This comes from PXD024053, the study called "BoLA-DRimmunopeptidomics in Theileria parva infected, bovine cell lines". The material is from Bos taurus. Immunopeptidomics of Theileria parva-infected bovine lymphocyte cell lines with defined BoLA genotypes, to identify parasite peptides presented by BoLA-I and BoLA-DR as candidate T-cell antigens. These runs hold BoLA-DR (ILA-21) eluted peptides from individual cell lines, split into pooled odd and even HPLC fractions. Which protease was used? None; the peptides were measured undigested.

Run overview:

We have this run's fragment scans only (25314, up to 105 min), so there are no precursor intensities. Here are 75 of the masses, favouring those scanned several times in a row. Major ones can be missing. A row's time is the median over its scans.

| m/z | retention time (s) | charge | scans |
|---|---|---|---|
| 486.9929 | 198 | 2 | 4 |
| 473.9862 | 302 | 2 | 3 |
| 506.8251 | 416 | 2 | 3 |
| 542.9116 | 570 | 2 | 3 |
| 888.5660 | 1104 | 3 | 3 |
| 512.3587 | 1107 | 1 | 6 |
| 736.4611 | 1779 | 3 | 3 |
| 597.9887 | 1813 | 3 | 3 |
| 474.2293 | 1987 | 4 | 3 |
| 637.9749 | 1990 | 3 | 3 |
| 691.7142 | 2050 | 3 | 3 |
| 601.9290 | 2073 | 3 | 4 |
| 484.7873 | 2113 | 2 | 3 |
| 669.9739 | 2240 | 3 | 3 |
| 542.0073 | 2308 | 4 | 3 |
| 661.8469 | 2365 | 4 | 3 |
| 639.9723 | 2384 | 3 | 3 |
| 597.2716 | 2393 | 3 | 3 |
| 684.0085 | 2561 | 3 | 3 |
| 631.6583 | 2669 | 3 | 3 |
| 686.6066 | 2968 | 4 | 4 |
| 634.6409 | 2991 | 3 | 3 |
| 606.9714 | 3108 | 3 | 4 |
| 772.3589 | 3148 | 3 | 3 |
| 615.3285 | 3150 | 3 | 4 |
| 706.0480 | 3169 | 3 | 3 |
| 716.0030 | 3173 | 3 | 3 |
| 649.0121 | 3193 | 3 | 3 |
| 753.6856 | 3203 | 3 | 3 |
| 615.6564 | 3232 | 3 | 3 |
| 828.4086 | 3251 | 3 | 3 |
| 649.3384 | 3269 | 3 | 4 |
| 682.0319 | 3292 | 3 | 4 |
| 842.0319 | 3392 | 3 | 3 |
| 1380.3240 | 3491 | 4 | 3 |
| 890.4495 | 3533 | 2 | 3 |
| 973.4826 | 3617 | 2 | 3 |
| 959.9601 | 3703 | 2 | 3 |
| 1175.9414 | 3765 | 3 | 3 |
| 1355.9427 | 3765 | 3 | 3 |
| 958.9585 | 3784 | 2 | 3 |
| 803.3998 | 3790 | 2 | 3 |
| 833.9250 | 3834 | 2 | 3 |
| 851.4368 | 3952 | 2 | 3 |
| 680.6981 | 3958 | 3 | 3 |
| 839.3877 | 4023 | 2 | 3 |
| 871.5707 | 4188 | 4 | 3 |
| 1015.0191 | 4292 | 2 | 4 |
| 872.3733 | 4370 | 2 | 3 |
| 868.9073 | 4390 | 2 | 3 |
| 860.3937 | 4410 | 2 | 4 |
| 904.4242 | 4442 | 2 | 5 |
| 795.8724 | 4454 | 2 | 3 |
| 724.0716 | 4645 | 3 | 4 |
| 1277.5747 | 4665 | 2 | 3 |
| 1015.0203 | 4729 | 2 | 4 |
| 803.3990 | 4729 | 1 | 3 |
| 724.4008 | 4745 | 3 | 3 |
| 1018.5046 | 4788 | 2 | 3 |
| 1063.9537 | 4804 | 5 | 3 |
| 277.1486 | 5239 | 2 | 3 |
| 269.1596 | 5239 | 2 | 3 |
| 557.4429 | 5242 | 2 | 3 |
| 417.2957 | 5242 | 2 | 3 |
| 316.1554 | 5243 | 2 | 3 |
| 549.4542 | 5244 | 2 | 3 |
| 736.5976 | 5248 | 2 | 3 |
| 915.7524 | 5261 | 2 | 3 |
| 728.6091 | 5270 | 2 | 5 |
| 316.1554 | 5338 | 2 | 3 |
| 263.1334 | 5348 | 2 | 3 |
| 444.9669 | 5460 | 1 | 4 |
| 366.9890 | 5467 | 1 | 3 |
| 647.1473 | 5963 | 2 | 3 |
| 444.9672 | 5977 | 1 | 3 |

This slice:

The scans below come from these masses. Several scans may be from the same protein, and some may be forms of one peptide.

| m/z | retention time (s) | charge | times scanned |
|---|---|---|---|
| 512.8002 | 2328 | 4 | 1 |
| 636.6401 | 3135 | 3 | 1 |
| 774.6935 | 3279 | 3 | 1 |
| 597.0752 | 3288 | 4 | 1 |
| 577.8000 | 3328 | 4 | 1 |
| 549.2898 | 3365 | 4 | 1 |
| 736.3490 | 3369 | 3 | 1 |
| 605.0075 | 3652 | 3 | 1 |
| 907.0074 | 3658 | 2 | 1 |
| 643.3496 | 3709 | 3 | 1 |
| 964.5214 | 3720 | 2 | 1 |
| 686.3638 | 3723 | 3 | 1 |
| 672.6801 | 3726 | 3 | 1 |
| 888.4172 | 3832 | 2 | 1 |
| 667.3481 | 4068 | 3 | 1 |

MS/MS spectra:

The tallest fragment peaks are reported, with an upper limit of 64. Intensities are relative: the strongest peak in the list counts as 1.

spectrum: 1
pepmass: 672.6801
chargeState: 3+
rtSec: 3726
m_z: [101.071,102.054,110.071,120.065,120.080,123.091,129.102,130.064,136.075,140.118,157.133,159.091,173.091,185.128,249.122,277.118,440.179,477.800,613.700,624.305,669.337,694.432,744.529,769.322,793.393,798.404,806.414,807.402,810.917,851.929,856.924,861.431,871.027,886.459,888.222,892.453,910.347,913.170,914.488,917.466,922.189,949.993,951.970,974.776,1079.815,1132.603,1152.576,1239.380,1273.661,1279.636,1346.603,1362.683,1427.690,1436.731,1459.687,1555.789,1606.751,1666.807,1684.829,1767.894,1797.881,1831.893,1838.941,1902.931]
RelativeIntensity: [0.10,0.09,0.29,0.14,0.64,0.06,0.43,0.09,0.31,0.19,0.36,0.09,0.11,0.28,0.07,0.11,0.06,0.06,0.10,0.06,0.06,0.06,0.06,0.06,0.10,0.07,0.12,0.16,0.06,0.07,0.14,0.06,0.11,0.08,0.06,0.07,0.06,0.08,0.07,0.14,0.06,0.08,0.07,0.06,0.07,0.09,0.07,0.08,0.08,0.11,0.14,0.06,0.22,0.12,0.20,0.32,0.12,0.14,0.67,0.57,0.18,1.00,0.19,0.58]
Top candidate: LAFEYLM[Oxidation]SKDRLQWVT
Conf.: almost certain
Fragment matches: 120.065 -> y1 | 1132.603 -> y9 | 1279.636 -> y10 | 1555.789 -> y12 | 1684.829 -> y13 | 1831.893 -> y14 | 1902.931 -> y15 | 951.970 -> y15(2+) | 185.128 -> b2 | 624.305 -> b5 | 806.414 -> b13(2+) | 1797.881 -> b14 | 102.054 -> y1-H2O | 1666.807 -> y13-H2O | 1767.894 -> y14-CH4SO | 1838.941 -> y15-CH4SO | 157.133 -> a2 | 249.122 -> internal FE-CO | 277.118 -> internal FE | 440.179 -> internal FEY | 101.071 -> imm. Q | 120.080 -> imm. F | 136.075 -> imm. Y | 159.091 -> imm. W

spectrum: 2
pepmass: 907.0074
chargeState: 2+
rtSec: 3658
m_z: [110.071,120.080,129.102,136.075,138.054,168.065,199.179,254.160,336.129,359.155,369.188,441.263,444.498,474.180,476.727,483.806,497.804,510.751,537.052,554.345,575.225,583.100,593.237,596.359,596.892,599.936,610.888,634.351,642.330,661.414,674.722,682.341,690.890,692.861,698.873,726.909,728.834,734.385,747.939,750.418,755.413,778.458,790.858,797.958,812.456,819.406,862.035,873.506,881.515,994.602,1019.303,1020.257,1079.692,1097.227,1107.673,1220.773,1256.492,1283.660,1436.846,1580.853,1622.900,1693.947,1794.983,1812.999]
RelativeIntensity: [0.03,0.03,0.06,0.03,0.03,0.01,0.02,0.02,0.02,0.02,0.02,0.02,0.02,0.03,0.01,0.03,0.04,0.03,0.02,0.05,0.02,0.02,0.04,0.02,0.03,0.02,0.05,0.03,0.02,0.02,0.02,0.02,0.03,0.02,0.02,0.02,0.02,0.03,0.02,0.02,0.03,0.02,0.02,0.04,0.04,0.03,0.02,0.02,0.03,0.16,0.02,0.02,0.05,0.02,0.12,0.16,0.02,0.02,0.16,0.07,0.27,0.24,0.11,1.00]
Top candidate: RPDATKVLIIITDGEAT
Conf.: almost certain
Fragment matches: 593.237 -> y6 | 819.406 -> y8 | 254.160 -> b2 | 369.188 -> b3 | 881.515 -> b8 | 441.263 -> b8(2+) | 994.602 -> b9 | 497.804 -> b9(2+) | 1107.673 -> b10 | 554.345 -> b10(2+) | 1220.773 -> b11 | 610.888 -> b11(2+) | 661.414 -> b12(2+) | 1436.846 -> b13 | 1622.900 -> b15 | 1693.947 -> b16 | 359.155 -> y4-H2O | 474.180 -> y5-H2O | 575.225 -> y6-H2O | 750.418 -> b7-H2O | 1079.692 -> a10 | 1812.999 -> precursor

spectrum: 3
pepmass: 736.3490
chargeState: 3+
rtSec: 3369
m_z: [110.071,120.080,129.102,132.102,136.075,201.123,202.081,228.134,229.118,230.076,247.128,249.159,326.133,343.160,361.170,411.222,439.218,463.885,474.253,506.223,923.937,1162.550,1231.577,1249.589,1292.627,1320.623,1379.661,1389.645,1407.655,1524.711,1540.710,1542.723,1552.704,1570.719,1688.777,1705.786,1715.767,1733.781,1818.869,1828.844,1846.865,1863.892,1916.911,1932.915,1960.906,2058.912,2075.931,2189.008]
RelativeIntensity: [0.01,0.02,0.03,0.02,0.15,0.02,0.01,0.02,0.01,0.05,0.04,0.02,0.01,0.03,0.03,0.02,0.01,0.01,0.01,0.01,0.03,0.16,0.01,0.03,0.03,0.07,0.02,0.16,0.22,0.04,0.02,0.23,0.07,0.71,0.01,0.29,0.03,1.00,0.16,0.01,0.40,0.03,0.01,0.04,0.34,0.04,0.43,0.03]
Top candidate: RSREYQLNDSASYYLNDL
Conf.: almost certain
Fragment matches: 132.102 -> y1 | 247.128 -> y2 | 361.170 -> y3 | 474.253 -> y4 | 1162.550 -> b9 | 1249.589 -> b10 | 1320.623 -> b11 | 1407.655 -> b12 | 1570.719 -> b13 | 1733.781 -> b14 | 1846.865 -> b15 | 923.937 -> b15(2+) | 1960.906 -> b16 | 2075.931 -> b17 | 229.118 -> y2-H2O | 343.160 -> y3-H2O | 1231.577 -> b10-H2O | 1389.645 -> b12-H2O | 1552.704 -> b13-H2O | 1715.767 -> b14-H2O | 1828.844 -> b15-H2O | 2058.912 -> b17-NH3 | 1292.627 -> a11 | 1379.661 -> a12 | 1542.723 -> a13 | 1705.786 -> a14 | 1818.869 -> a15 | 1932.915 -> a16 | 202.081 -> internal ND-CO | 228.134 -> internal LN | 230.076 -> internal ND | 506.223 -> internal YLND | 136.075 -> imm. Y

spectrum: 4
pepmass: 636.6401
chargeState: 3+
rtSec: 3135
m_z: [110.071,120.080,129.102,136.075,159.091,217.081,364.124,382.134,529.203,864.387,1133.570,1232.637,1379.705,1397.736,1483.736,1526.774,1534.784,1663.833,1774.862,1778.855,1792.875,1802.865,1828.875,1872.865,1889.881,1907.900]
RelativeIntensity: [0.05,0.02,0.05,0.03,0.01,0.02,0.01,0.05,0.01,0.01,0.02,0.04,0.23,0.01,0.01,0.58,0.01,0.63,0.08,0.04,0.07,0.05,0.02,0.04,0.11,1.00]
Top candidate: DEHFFVRLSNVRMEE
Conf.: almost certain
Fragment matches: 864.387 -> y7 | 1133.570 -> y9 | 1232.637 -> y10 | 1379.705 -> y11 | 1526.774 -> y12 | 1663.833 -> y13 | 1792.875 -> y14 | 382.134 -> b3 | 529.203 -> b4 | 1774.862 -> y14-H2O | 364.124 -> b3-H2O | 1483.736 -> b12-NH3 | 217.081 -> a2 | 1907.900 -> precursor | 110.071 -> imm. H | 120.080 -> imm. F

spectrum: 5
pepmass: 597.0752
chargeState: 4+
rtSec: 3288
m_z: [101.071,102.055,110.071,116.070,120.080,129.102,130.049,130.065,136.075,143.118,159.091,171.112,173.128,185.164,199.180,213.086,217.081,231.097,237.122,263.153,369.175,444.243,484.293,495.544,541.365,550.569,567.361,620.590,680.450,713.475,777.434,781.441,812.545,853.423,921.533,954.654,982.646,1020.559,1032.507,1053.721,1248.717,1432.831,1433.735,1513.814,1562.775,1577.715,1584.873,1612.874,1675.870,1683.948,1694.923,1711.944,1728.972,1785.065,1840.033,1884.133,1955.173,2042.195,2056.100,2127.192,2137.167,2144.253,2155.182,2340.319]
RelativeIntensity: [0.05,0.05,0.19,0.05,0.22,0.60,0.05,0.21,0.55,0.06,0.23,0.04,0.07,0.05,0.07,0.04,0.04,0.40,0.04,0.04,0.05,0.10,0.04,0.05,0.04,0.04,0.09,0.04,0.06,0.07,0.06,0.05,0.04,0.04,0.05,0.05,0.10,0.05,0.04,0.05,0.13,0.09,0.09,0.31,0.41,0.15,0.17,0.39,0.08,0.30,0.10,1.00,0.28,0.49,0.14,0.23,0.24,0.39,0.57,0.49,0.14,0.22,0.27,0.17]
Top candidate: RPLSLLYLDRDGNVVKTDVPD
Conf.: highly likely
Fragment matches: 231.097 -> y2 | 853.423 -> y15(2+) | 567.361 -> b5 | 680.450 -> b6 | 1513.814 -> b13 | 1612.874 -> b14 | 1711.944 -> b15 | 1840.033 -> b16 | 2056.100 -> b18 | 2155.182 -> b19 | 213.086 -> y2-H2O | 1694.923 -> b15-NH3 | 2137.167 -> b19-H2O | 1584.873 -> a14 | 1683.948 -> a15 | 2127.192 -> a19 | 444.243 -> internal VKTD | 136.075 -> imm. Y

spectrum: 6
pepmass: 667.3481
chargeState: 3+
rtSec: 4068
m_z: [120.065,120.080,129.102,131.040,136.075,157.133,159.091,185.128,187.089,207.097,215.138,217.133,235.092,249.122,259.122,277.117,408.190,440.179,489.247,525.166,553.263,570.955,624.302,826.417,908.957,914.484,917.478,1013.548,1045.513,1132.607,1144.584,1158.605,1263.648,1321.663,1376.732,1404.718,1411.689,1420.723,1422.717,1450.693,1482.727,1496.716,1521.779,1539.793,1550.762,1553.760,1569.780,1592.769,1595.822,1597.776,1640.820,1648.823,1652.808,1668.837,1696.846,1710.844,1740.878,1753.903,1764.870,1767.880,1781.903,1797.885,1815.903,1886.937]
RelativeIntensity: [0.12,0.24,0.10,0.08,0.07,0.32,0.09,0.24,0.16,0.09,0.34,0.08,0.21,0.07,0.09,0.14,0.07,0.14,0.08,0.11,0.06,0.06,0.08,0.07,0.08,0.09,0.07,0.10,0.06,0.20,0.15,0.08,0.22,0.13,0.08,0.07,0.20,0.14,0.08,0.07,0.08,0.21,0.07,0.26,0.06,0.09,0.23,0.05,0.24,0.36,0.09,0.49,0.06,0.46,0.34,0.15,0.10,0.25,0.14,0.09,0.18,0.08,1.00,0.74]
Compared with scan 1, this peptide measures about 16.00 Da lighter. The peaks in common include scan 1's b2, b5, y1 and y9. Moved by the same mass: that scan's b14 to 1781.903, y10 to 1263.648, y12 to 1539.793, y13 to 1668.837, y14 to 1815.903.
Top candidate: LAFEYLMSKDRLQWVT
Conf.: almost certain
Fragment matches: 120.065 -> y1 | 917.478 -> y7 | 1132.607 -> y9 | 1263.648 -> y10 | 1376.732 -> y11 | 1539.793 -> y12 | 1668.837 -> y13 | 1815.903 -> y14 | 1886.937 -> y15 | 185.128 -> b2 | 624.302 -> b5 | 1595.822 -> b13 | 1781.903 -> b14 | 1521.779 -> y12-H2O | 1797.885 -> y14-H2O | 1764.870 -> b14-NH3 | 157.133 -> a2 | 1753.903 -> a14 | 249.122 -> internal FE-CO | 277.117 -> internal FE | 408.190 -> internal YLM | 440.179 -> internal FEY | 553.263 -> internal FEYL | 120.080 -> imm. F | 136.075 -> imm. Y | 159.091 -> imm. W

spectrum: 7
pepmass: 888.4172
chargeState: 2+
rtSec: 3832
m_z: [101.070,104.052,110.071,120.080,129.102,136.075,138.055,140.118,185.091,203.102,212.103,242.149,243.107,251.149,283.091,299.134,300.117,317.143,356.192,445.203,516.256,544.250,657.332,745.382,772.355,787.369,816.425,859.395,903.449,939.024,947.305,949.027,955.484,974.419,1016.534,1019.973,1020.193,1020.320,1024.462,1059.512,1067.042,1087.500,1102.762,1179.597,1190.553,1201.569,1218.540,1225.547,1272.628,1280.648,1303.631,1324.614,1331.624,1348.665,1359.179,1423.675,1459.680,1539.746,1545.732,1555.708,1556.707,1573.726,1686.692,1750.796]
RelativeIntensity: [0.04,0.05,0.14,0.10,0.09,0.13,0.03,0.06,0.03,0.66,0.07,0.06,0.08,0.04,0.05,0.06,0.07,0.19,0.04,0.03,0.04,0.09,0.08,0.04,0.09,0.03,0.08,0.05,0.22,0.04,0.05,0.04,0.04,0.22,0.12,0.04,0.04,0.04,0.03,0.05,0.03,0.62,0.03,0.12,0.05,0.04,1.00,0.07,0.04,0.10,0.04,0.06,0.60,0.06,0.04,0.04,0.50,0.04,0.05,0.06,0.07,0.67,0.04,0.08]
Top candidate: STAFHLDSDLMLQNPS
Conf.: almost certain
Fragment matches: 203.102 -> y2 | 317.143 -> y3 | 445.203 -> y4 | 544.250 -> b5 | 657.332 -> b6 | 772.355 -> b7 | 859.395 -> b8 | 974.419 -> b9 | 1087.500 -> b10 | 1218.540 -> b11 | 1331.624 -> b12 | 1459.680 -> b13 | 1573.726 -> b14 | 787.369 -> b14(2+) | 185.091 -> y2-H2O | 299.134 -> y3-H2O | 300.117 -> y3-NH3 | 1555.708 -> b14-H2O | 1556.707 -> b14-NH3 | 516.256 -> a5 | 1059.512 -> a10 | 1190.553 -> a11 | 1303.631 -> a12 | 1545.732 -> a14 | 212.103 -> internal NP | 242.149 -> internal LQ | 243.107 -> internal QN | 251.149 -> internal HL | 356.192 -> internal LQN | 101.070 -> imm. Q | 104.052 -> imm. M | 110.071 -> imm. H | 120.080 -> imm. F

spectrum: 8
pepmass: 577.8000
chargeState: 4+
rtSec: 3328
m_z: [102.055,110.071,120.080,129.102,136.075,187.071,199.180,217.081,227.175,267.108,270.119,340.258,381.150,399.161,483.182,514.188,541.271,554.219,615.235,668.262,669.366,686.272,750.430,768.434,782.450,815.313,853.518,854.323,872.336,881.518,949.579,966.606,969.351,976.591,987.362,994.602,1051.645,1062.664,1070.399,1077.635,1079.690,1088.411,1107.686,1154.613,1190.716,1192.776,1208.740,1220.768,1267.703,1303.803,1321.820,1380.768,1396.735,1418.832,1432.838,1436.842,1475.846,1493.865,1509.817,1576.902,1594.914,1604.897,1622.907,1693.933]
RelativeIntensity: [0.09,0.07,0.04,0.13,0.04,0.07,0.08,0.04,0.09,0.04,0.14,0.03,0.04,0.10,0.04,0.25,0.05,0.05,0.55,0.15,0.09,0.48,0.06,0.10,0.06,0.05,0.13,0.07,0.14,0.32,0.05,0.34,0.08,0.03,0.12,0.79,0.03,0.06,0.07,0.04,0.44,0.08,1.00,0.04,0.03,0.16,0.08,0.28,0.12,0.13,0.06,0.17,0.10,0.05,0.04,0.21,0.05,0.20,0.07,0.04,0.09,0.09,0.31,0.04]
Relative to scan 2, the neutral mass is about 495.17 Da heavier. Recurring here: that scan's b8, b9, b10, b11, b13, b15 and b16. Moved by the same mass: scan 2's y6 to 1088.411 (y10 here).
Top candidate: RPDATKVLIIITDGEATDEHN
Conf.: almost certain
Fragment matches: 270.119 -> y2 | 399.161 -> y3 | 514.188 -> y4 | 615.235 -> y5 | 686.272 -> y6 | 815.313 -> y7 | 872.336 -> y8 | 987.362 -> y9 | 1088.411 -> y10 | 541.271 -> b5 | 669.366 -> b6 | 768.434 -> b7 | 881.518 -> b8 | 994.602 -> b9 | 1107.686 -> b10 | 1220.768 -> b11 | 1321.820 -> b12 | 1436.842 -> b13 | 1493.865 -> b14 | 1622.907 -> b15 | 1693.933 -> b16 | 381.150 -> y3-H2O | 668.262 -> y6-H2O | 854.323 -> y8-H2O | 969.351 -> y9-H2O | 1070.399 -> y10-H2O | 750.430 -> b7-H2O | 976.591 -> b9-H2O | 1303.803 -> b12-H2O | 1418.832 -> b13-H2O | 1475.846 -> b14-H2O | 1604.897 -> b15-H2O | 853.518 -> a8 | 966.606 -> a9 | 1079.690 -> a10 | 1192.776 -> a11 | 1594.914 -> a15 | 187.071 -> internal DA | 199.180 -> internal LI-CO | 217.081 -> internal TD | 227.175 -> internal LI | 267.108 -> internal EH | 340.258 -> internal LII | 483.182 -> internal TDEH | 102.055 -> imm. E | 110.071 -> imm. H

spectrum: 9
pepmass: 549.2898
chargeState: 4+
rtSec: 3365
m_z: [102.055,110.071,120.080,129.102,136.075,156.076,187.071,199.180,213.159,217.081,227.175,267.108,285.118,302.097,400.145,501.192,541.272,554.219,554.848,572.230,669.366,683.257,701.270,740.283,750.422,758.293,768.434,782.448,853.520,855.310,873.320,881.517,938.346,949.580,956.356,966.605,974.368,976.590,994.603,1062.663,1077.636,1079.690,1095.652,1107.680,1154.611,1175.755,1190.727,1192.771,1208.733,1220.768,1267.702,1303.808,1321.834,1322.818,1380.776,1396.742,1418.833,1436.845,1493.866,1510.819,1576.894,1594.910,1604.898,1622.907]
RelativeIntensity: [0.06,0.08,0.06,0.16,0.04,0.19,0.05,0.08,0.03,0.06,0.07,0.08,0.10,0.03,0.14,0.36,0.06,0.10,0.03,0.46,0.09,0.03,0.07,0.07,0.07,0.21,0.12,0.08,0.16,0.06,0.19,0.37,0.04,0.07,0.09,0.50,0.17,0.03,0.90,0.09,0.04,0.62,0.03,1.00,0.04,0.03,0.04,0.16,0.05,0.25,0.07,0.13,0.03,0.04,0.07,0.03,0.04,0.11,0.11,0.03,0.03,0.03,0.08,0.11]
Relative to scan 8, the neutral mass is about 114.04 Da lighter. The peaks in common include scan 8's b7, b8, b9, b10, b11, b13, b14 and b15. Moved by the same mass: that scan's y2 to 156.076 (y1 here), y3 to 285.118 (y2 here), y4 to 400.145 (y3 here), y5 to 501.192 (y4 here), y6 to 572.230 (y5 here).
Top candidate: RPDATKVLIIITDGEATDEH
Conf.: almost certain
Fragment matches: 156.076 -> y1 | 285.118 -> y2 | 400.145 -> y3 | 501.192 -> y4 | 572.230 -> y5 | 701.270 -> y6 | 758.293 -> y7 | 873.320 -> y8 | 974.368 -> y9 | 541.272 -> b5 | 669.366 -> b6 | 768.434 -> b7 | 881.517 -> b8 | 994.603 -> b9 | 1107.680 -> b10 | 1220.768 -> b11 | 1436.845 -> b13 | 1493.866 -> b14 | 1622.907 -> b15 | 267.108 -> y2-H2O | 554.219 -> y5-H2O | 683.257 -> y6-H2O | 740.283 -> y7-H2O | 855.310 -> y8-H2O | 956.356 -> y9-H2O | 750.422 -> b7-H2O | 976.590 -> b9-H2O | 1303.808 -> b12-H2O | 1418.833 -> b13-H2O | 1604.898 -> b15-H2O | 853.520 -> a8 | 966.605 -> a9 | 1079.690 -> a10 | 1192.771 -> a11 | 1594.910 -> a15 | 187.071 -> internal DA | 199.180 -> internal LI-CO | 213.159 -> internal VL | 217.081 -> internal TD | 227.175 -> internal LI | 302.097 -> internal DGE | 102.055 -> imm. E | 110.071 -> imm. H

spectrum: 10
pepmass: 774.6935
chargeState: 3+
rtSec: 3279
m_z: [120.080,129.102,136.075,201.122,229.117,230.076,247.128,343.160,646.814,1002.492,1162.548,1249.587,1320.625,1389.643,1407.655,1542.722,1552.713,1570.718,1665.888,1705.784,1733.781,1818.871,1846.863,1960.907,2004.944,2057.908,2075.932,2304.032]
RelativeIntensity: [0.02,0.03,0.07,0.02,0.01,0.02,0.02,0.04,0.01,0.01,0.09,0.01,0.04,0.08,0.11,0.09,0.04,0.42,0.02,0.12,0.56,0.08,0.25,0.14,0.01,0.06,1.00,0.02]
Compared with scan 3, the neutral mass is about 115.03 Da heavier. Recurring here: that scan's b10, b11, b12, b13, b14, b15, b16 and b17. Moved by the same mass: scan 3's y1 to 247.128 (y2 here).
Top candidate: RSREYQLNDSASYYLNDLD
Conf.: almost certain
Fragment matches: 247.128 -> y2 | 1162.548 -> b9 | 1249.587 -> b10 | 1320.625 -> b11 | 1407.655 -> b12 | 1570.718 -> b13 | 1733.781 -> b14 | 1846.863 -> b15 | 1960.907 -> b16 | 2075.932 -> b17 | 229.117 -> y2-H2O | 1389.643 -> b12-H2O | 1552.713 -> b13-H2O | 2057.908 -> b17-H2O | 1542.722 -> a13 | 1705.784 -> a14 | 1818.871 -> a15 | 230.076 -> internal ND | 343.160 -> internal LND | 136.075 -> imm. Y

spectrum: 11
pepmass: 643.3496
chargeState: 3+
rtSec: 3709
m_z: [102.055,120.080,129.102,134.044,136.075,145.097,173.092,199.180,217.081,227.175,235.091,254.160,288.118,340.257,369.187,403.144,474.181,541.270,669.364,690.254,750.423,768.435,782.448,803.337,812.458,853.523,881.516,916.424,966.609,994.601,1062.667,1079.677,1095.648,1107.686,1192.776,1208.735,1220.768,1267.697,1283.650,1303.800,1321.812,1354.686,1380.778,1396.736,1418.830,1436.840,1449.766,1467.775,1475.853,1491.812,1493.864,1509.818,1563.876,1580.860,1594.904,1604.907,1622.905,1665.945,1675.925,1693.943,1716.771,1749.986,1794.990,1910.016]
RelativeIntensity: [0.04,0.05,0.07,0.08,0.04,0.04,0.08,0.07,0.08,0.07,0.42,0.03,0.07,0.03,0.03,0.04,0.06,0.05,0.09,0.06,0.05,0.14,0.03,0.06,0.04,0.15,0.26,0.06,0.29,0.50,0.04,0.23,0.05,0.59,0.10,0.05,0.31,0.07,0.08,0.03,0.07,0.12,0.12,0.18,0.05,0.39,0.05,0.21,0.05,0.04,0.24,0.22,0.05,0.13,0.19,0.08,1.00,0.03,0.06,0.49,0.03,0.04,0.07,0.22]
Compared with scan 2, this peptide measures about 115.03 Da heavier. Recurring here: scan 2's b3, b8, b9, b10, b11, b13, b15 and b16.
Top candidate: RPDATKVLIIITDGEATD
Conf.: almost certain
Fragment matches: 134.044 -> y1 | 235.091 -> y2 | 254.160 -> b2 | 369.187 -> b3 | 541.270 -> b5 | 669.364 -> b6 | 768.435 -> b7 | 881.516 -> b8 | 994.601 -> b9 | 1107.686 -> b10 | 1220.768 -> b11 | 1321.812 -> b12 | 1436.840 -> b13 | 1493.864 -> b14 | 1622.905 -> b15 | 1693.943 -> b16 | 1794.990 -> b17 | 217.081 -> y2-H2O | 288.118 -> y3-H2O | 474.181 -> y5-H2O | 690.254 -> y7-H2O | 803.337 -> y8-H2O | 916.424 -> y9-H2O | 750.423 -> b7-H2O | 1303.800 -> b12-H2O | 1418.830 -> b13-H2O | 1475.853 -> b14-H2O | 1604.907 -> b15-H2O | 1675.925 -> b16-H2O | 853.523 -> a8 | 966.609 -> a9 | 1192.776 -> a11 | 1594.904 -> a15 | 1665.945 -> a16 | 145.097 -> internal AT-CO | 173.092 -> internal AT | 199.180 -> internal LI-CO | 227.175 -> internal LI | 340.257 -> internal LII | 403.144 -> internal TDGE | 102.055 -> imm. E

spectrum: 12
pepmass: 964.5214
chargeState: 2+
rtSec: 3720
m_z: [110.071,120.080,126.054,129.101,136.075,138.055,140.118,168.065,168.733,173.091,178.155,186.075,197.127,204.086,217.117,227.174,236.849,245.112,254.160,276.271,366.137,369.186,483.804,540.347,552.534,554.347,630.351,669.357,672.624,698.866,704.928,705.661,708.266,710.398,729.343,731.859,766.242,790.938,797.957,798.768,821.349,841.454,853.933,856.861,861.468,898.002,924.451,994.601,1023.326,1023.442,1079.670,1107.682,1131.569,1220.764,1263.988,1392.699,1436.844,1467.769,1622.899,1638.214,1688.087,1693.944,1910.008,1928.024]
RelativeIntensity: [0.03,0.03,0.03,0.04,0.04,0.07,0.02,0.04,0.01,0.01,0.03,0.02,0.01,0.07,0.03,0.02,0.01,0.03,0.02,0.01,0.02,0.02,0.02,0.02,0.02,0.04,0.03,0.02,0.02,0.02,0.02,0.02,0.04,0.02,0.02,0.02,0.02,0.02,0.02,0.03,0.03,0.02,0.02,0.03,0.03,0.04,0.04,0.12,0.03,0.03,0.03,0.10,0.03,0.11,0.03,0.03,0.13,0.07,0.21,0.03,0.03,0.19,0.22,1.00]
Same neutral mass as scan 11, at another charge and at about the same time. Recurring here: that scan's b3, b6, b9, b10, b11, b13, b15 and b16.
Top candidate: RPDATKVLIIITDGEATD
Conf.: almost certain
Fragment matches: 708.266 -> y7 | 821.349 -> y8 | 254.160 -> b2 | 369.186 -> b3 | 669.357 -> b6 | 994.601 -> b9 | 1107.682 -> b10 | 554.347 -> b10(2+) | 1220.764 -> b11 | 1436.844 -> b13 | 1622.899 -> b15 | 1693.944 -> b16 | 898.002 -> b17(2+) | 1928.024 -> precursor

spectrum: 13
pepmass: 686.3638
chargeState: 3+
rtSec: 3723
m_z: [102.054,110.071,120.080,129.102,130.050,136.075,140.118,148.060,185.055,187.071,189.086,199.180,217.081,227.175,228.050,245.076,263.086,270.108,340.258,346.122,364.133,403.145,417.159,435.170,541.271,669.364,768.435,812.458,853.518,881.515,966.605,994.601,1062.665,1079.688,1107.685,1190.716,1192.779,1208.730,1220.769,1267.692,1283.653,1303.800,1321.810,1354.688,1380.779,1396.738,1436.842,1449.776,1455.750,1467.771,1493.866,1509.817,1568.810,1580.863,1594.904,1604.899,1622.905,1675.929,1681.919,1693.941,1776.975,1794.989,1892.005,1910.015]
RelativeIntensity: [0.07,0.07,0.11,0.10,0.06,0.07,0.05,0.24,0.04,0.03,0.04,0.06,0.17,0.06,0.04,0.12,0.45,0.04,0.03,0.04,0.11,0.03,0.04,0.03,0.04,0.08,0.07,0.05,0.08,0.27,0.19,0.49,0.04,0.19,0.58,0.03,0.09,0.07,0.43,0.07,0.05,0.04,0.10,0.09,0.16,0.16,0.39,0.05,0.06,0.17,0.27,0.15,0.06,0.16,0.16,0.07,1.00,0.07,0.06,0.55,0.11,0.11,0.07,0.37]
Relative to scan 12, this peptide measures about 129.04 Da heavier. Shared peaks include that scan's b6, b9, b10, b11, b13, b15 and b16.
Top candidate: RPDATKVLIIITDGEATDE
Conf.: almost certain
Fragment matches: 148.060 -> y1 | 263.086 -> y2 | 364.133 -> y3 | 435.170 -> y4 | 541.271 -> b5 | 669.364 -> b6 | 768.435 -> b7 | 881.515 -> b8 | 994.601 -> b9 | 1107.685 -> b10 | 1220.769 -> b11 | 1321.810 -> b12 | 1436.842 -> b13 | 1493.866 -> b14 | 1622.905 -> b15 | 1693.941 -> b16 | 1794.989 -> b17 | 1910.015 -> b18 | 130.050 -> y1-H2O | 245.076 -> y2-H2O | 346.122 -> y3-H2O | 417.159 -> y4-H2O | 1303.800 -> b12-H2O | 1604.899 -> b15-H2O | 1675.929 -> b16-H2O | 1776.975 -> b17-H2O | 1892.005 -> b18-H2O | 853.518 -> a8 | 966.605 -> a9 | 1079.688 -> a10 | 1192.779 -> a11 | 1594.904 -> a15 | 187.071 -> internal DA | 189.086 -> internal TD-CO | 199.180 -> internal LI-CO | 217.081 -> internal TD | 227.175 -> internal LI | 340.258 -> internal LII | 403.145 -> internal TDGE | 102.054 -> imm. E

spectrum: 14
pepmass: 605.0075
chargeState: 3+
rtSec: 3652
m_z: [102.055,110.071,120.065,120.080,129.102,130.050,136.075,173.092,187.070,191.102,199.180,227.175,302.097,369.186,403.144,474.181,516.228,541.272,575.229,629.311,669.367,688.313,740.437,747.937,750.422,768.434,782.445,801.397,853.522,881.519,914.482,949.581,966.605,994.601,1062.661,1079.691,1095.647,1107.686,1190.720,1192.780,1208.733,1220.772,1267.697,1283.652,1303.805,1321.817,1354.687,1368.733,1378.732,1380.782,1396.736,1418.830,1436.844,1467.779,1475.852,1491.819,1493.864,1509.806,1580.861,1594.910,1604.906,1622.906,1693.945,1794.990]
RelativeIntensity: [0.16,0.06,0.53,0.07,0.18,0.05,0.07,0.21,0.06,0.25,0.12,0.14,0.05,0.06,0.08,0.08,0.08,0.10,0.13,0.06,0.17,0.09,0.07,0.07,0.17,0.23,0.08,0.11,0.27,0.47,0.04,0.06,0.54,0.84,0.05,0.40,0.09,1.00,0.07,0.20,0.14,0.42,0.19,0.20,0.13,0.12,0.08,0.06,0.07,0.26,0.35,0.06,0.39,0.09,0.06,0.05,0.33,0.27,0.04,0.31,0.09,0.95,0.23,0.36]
The same neutral mass as scan 2, in a different charge state and at about the same time. Shared peaks include that scan's b3, b8, b9, b10, b11, b13, b15 and b16.
Top candidate: RPDATKVLIIITDGEAT
Conf.: almost certain
Fragment matches: 120.065 -> y1 | 191.102 -> y2 | 369.186 -> b3 | 541.272 -> b5 | 669.367 -> b6 | 768.434 -> b7 | 881.519 -> b8 | 994.601 -> b9 | 1107.686 -> b10 | 1220.772 -> b11 | 1321.817 -> b12 | 1436.844 -> b13 | 1493.864 -> b14 | 1622.906 -> b15 | 1693.945 -> b16 | 102.055 -> y1-H2O | 173.092 -> y2-H2O | 474.181 -> y5-H2O | 575.229 -> y6-H2O | 688.313 -> y7-H2O | 801.397 -> y8-H2O | 914.482 -> y9-H2O | 750.422 -> b7-H2O | 1303.805 -> b12-H2O | 1418.830 -> b13-H2O | 1475.852 -> b14-H2O | 1604.906 -> b15-H2O | 740.437 -> a7 | 853.522 -> a8 | 966.605 -> a9 | 1079.691 -> a10 | 1192.780 -> a11 | 1594.910 -> a15 | 187.070 -> internal DA | 199.180 -> internal LI-CO | 227.175 -> internal LI | 302.097 -> internal DGE | 403.144 -> internal TDGE

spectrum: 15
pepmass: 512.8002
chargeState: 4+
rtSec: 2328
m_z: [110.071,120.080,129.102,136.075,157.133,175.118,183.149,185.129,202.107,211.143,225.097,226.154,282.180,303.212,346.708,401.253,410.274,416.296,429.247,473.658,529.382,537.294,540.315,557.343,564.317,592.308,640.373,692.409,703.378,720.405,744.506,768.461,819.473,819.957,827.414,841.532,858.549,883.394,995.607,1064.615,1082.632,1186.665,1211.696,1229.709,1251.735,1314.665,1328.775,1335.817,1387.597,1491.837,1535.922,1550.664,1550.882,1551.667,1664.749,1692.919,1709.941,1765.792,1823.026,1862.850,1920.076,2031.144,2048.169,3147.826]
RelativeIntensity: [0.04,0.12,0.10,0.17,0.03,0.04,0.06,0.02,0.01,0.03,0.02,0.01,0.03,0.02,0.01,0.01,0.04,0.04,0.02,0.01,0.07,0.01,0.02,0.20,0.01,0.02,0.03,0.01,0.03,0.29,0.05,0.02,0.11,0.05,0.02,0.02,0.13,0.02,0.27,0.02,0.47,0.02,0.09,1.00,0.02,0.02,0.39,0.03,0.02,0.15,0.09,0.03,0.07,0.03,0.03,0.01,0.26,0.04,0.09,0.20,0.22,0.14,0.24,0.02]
Top candidate: KPLAFYVFSHNSKLIKR
Conf.: almost certain
Fragment matches: 175.118 -> y1 | 303.212 -> y2 | 416.296 -> y3 | 529.382 -> y4 | 744.506 -> y6 | 858.549 -> y7 | 995.607 -> y8 | 1082.632 -> y9 | 1229.709 -> y10 | 1328.775 -> y11 | 1491.837 -> y12 | 819.957 -> y13(2+) | 1709.941 -> y14 | 1823.026 -> y15 | 1920.076 -> y16 | 226.154 -> b2 | 410.274 -> b4 | 557.343 -> b5 | 720.405 -> b6 | 819.473 -> b7 | 1211.696 -> y10-H2O | 1692.919 -> y14-NH3 | 540.315 -> b5-NH3 | 703.378 -> b6-NH3 | 692.409 -> a6 | 2048.169 -> precursor | 157.133 -> internal LA-CO | 183.149 -> internal PL-CO | 185.129 -> internal LA | 211.143 -> internal PL | 225.097 -> internal SH | 282.180 -> internal PLA | 429.247 -> internal PLAF | 592.308 -> internal PLAFY | 110.071 -> imm. H | 120.080 -> imm. F | 136.075 -> imm. Y

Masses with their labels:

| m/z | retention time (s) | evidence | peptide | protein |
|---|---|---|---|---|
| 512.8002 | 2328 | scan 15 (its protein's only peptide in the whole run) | KPLAFYVFSHNSKLIKR | ALDH3A2 (rests on one peptide) |
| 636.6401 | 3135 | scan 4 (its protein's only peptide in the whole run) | DEHFFVRLSNVRMEE | SLC8A3 (rests on one peptide) |
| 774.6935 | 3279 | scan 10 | RSREYQLNDSASYYLNDLD | GNAI3 |
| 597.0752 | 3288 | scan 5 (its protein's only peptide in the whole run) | RPLSLLYLDRDGNVVKTDVPD | INHBE (rests on one peptide) |
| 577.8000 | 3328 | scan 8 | RPDATKVLIIITDGEATDEHN | ITGAL |
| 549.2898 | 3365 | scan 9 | RPDATKVLIIITDGEATDEH | ITGAL |
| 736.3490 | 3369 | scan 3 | RSREYQLNDSASYYLNDL | GNAI3 |
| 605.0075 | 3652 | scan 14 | RPDATKVLIIITDGEAT | ITGAL |
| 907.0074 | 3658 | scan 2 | RPDATKVLIIITDGEAT | ITGAL |
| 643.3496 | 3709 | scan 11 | RPDATKVLIIITDGEATD | ITGAL |
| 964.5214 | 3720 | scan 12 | RPDATKVLIIITDGEATD | ITGAL |
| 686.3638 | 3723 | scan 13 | RPDATKVLIIITDGEATDE | ITGAL |
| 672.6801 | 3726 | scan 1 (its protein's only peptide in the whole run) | LAFEYLM[Oxidation]SKDRLQWVT | SNX17 (rests on one peptide) |
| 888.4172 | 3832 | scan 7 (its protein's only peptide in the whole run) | STAFHLDSDLMLQNPS | TBC1D23 (rests on one peptide) |
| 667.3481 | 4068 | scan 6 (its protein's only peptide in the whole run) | LAFEYLMSKDRLQWVT | SNX17 (rests on one peptide) |

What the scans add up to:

- Scans 2, 8, 9, 11, 12, 13 and 14: 5 peptides of Integrin alpha-L (ITGAL, P61625). These scans cover residues 249-269 of its 1165 residues.
- Scans 3 and 10: 2 peptides of Guanine nucleotide binding protein (G protein), alpha inhibiting activity polypeptide 3 (GNAI3, Q3ZCA7). These scans cover residues 142-160 of its 354 residues.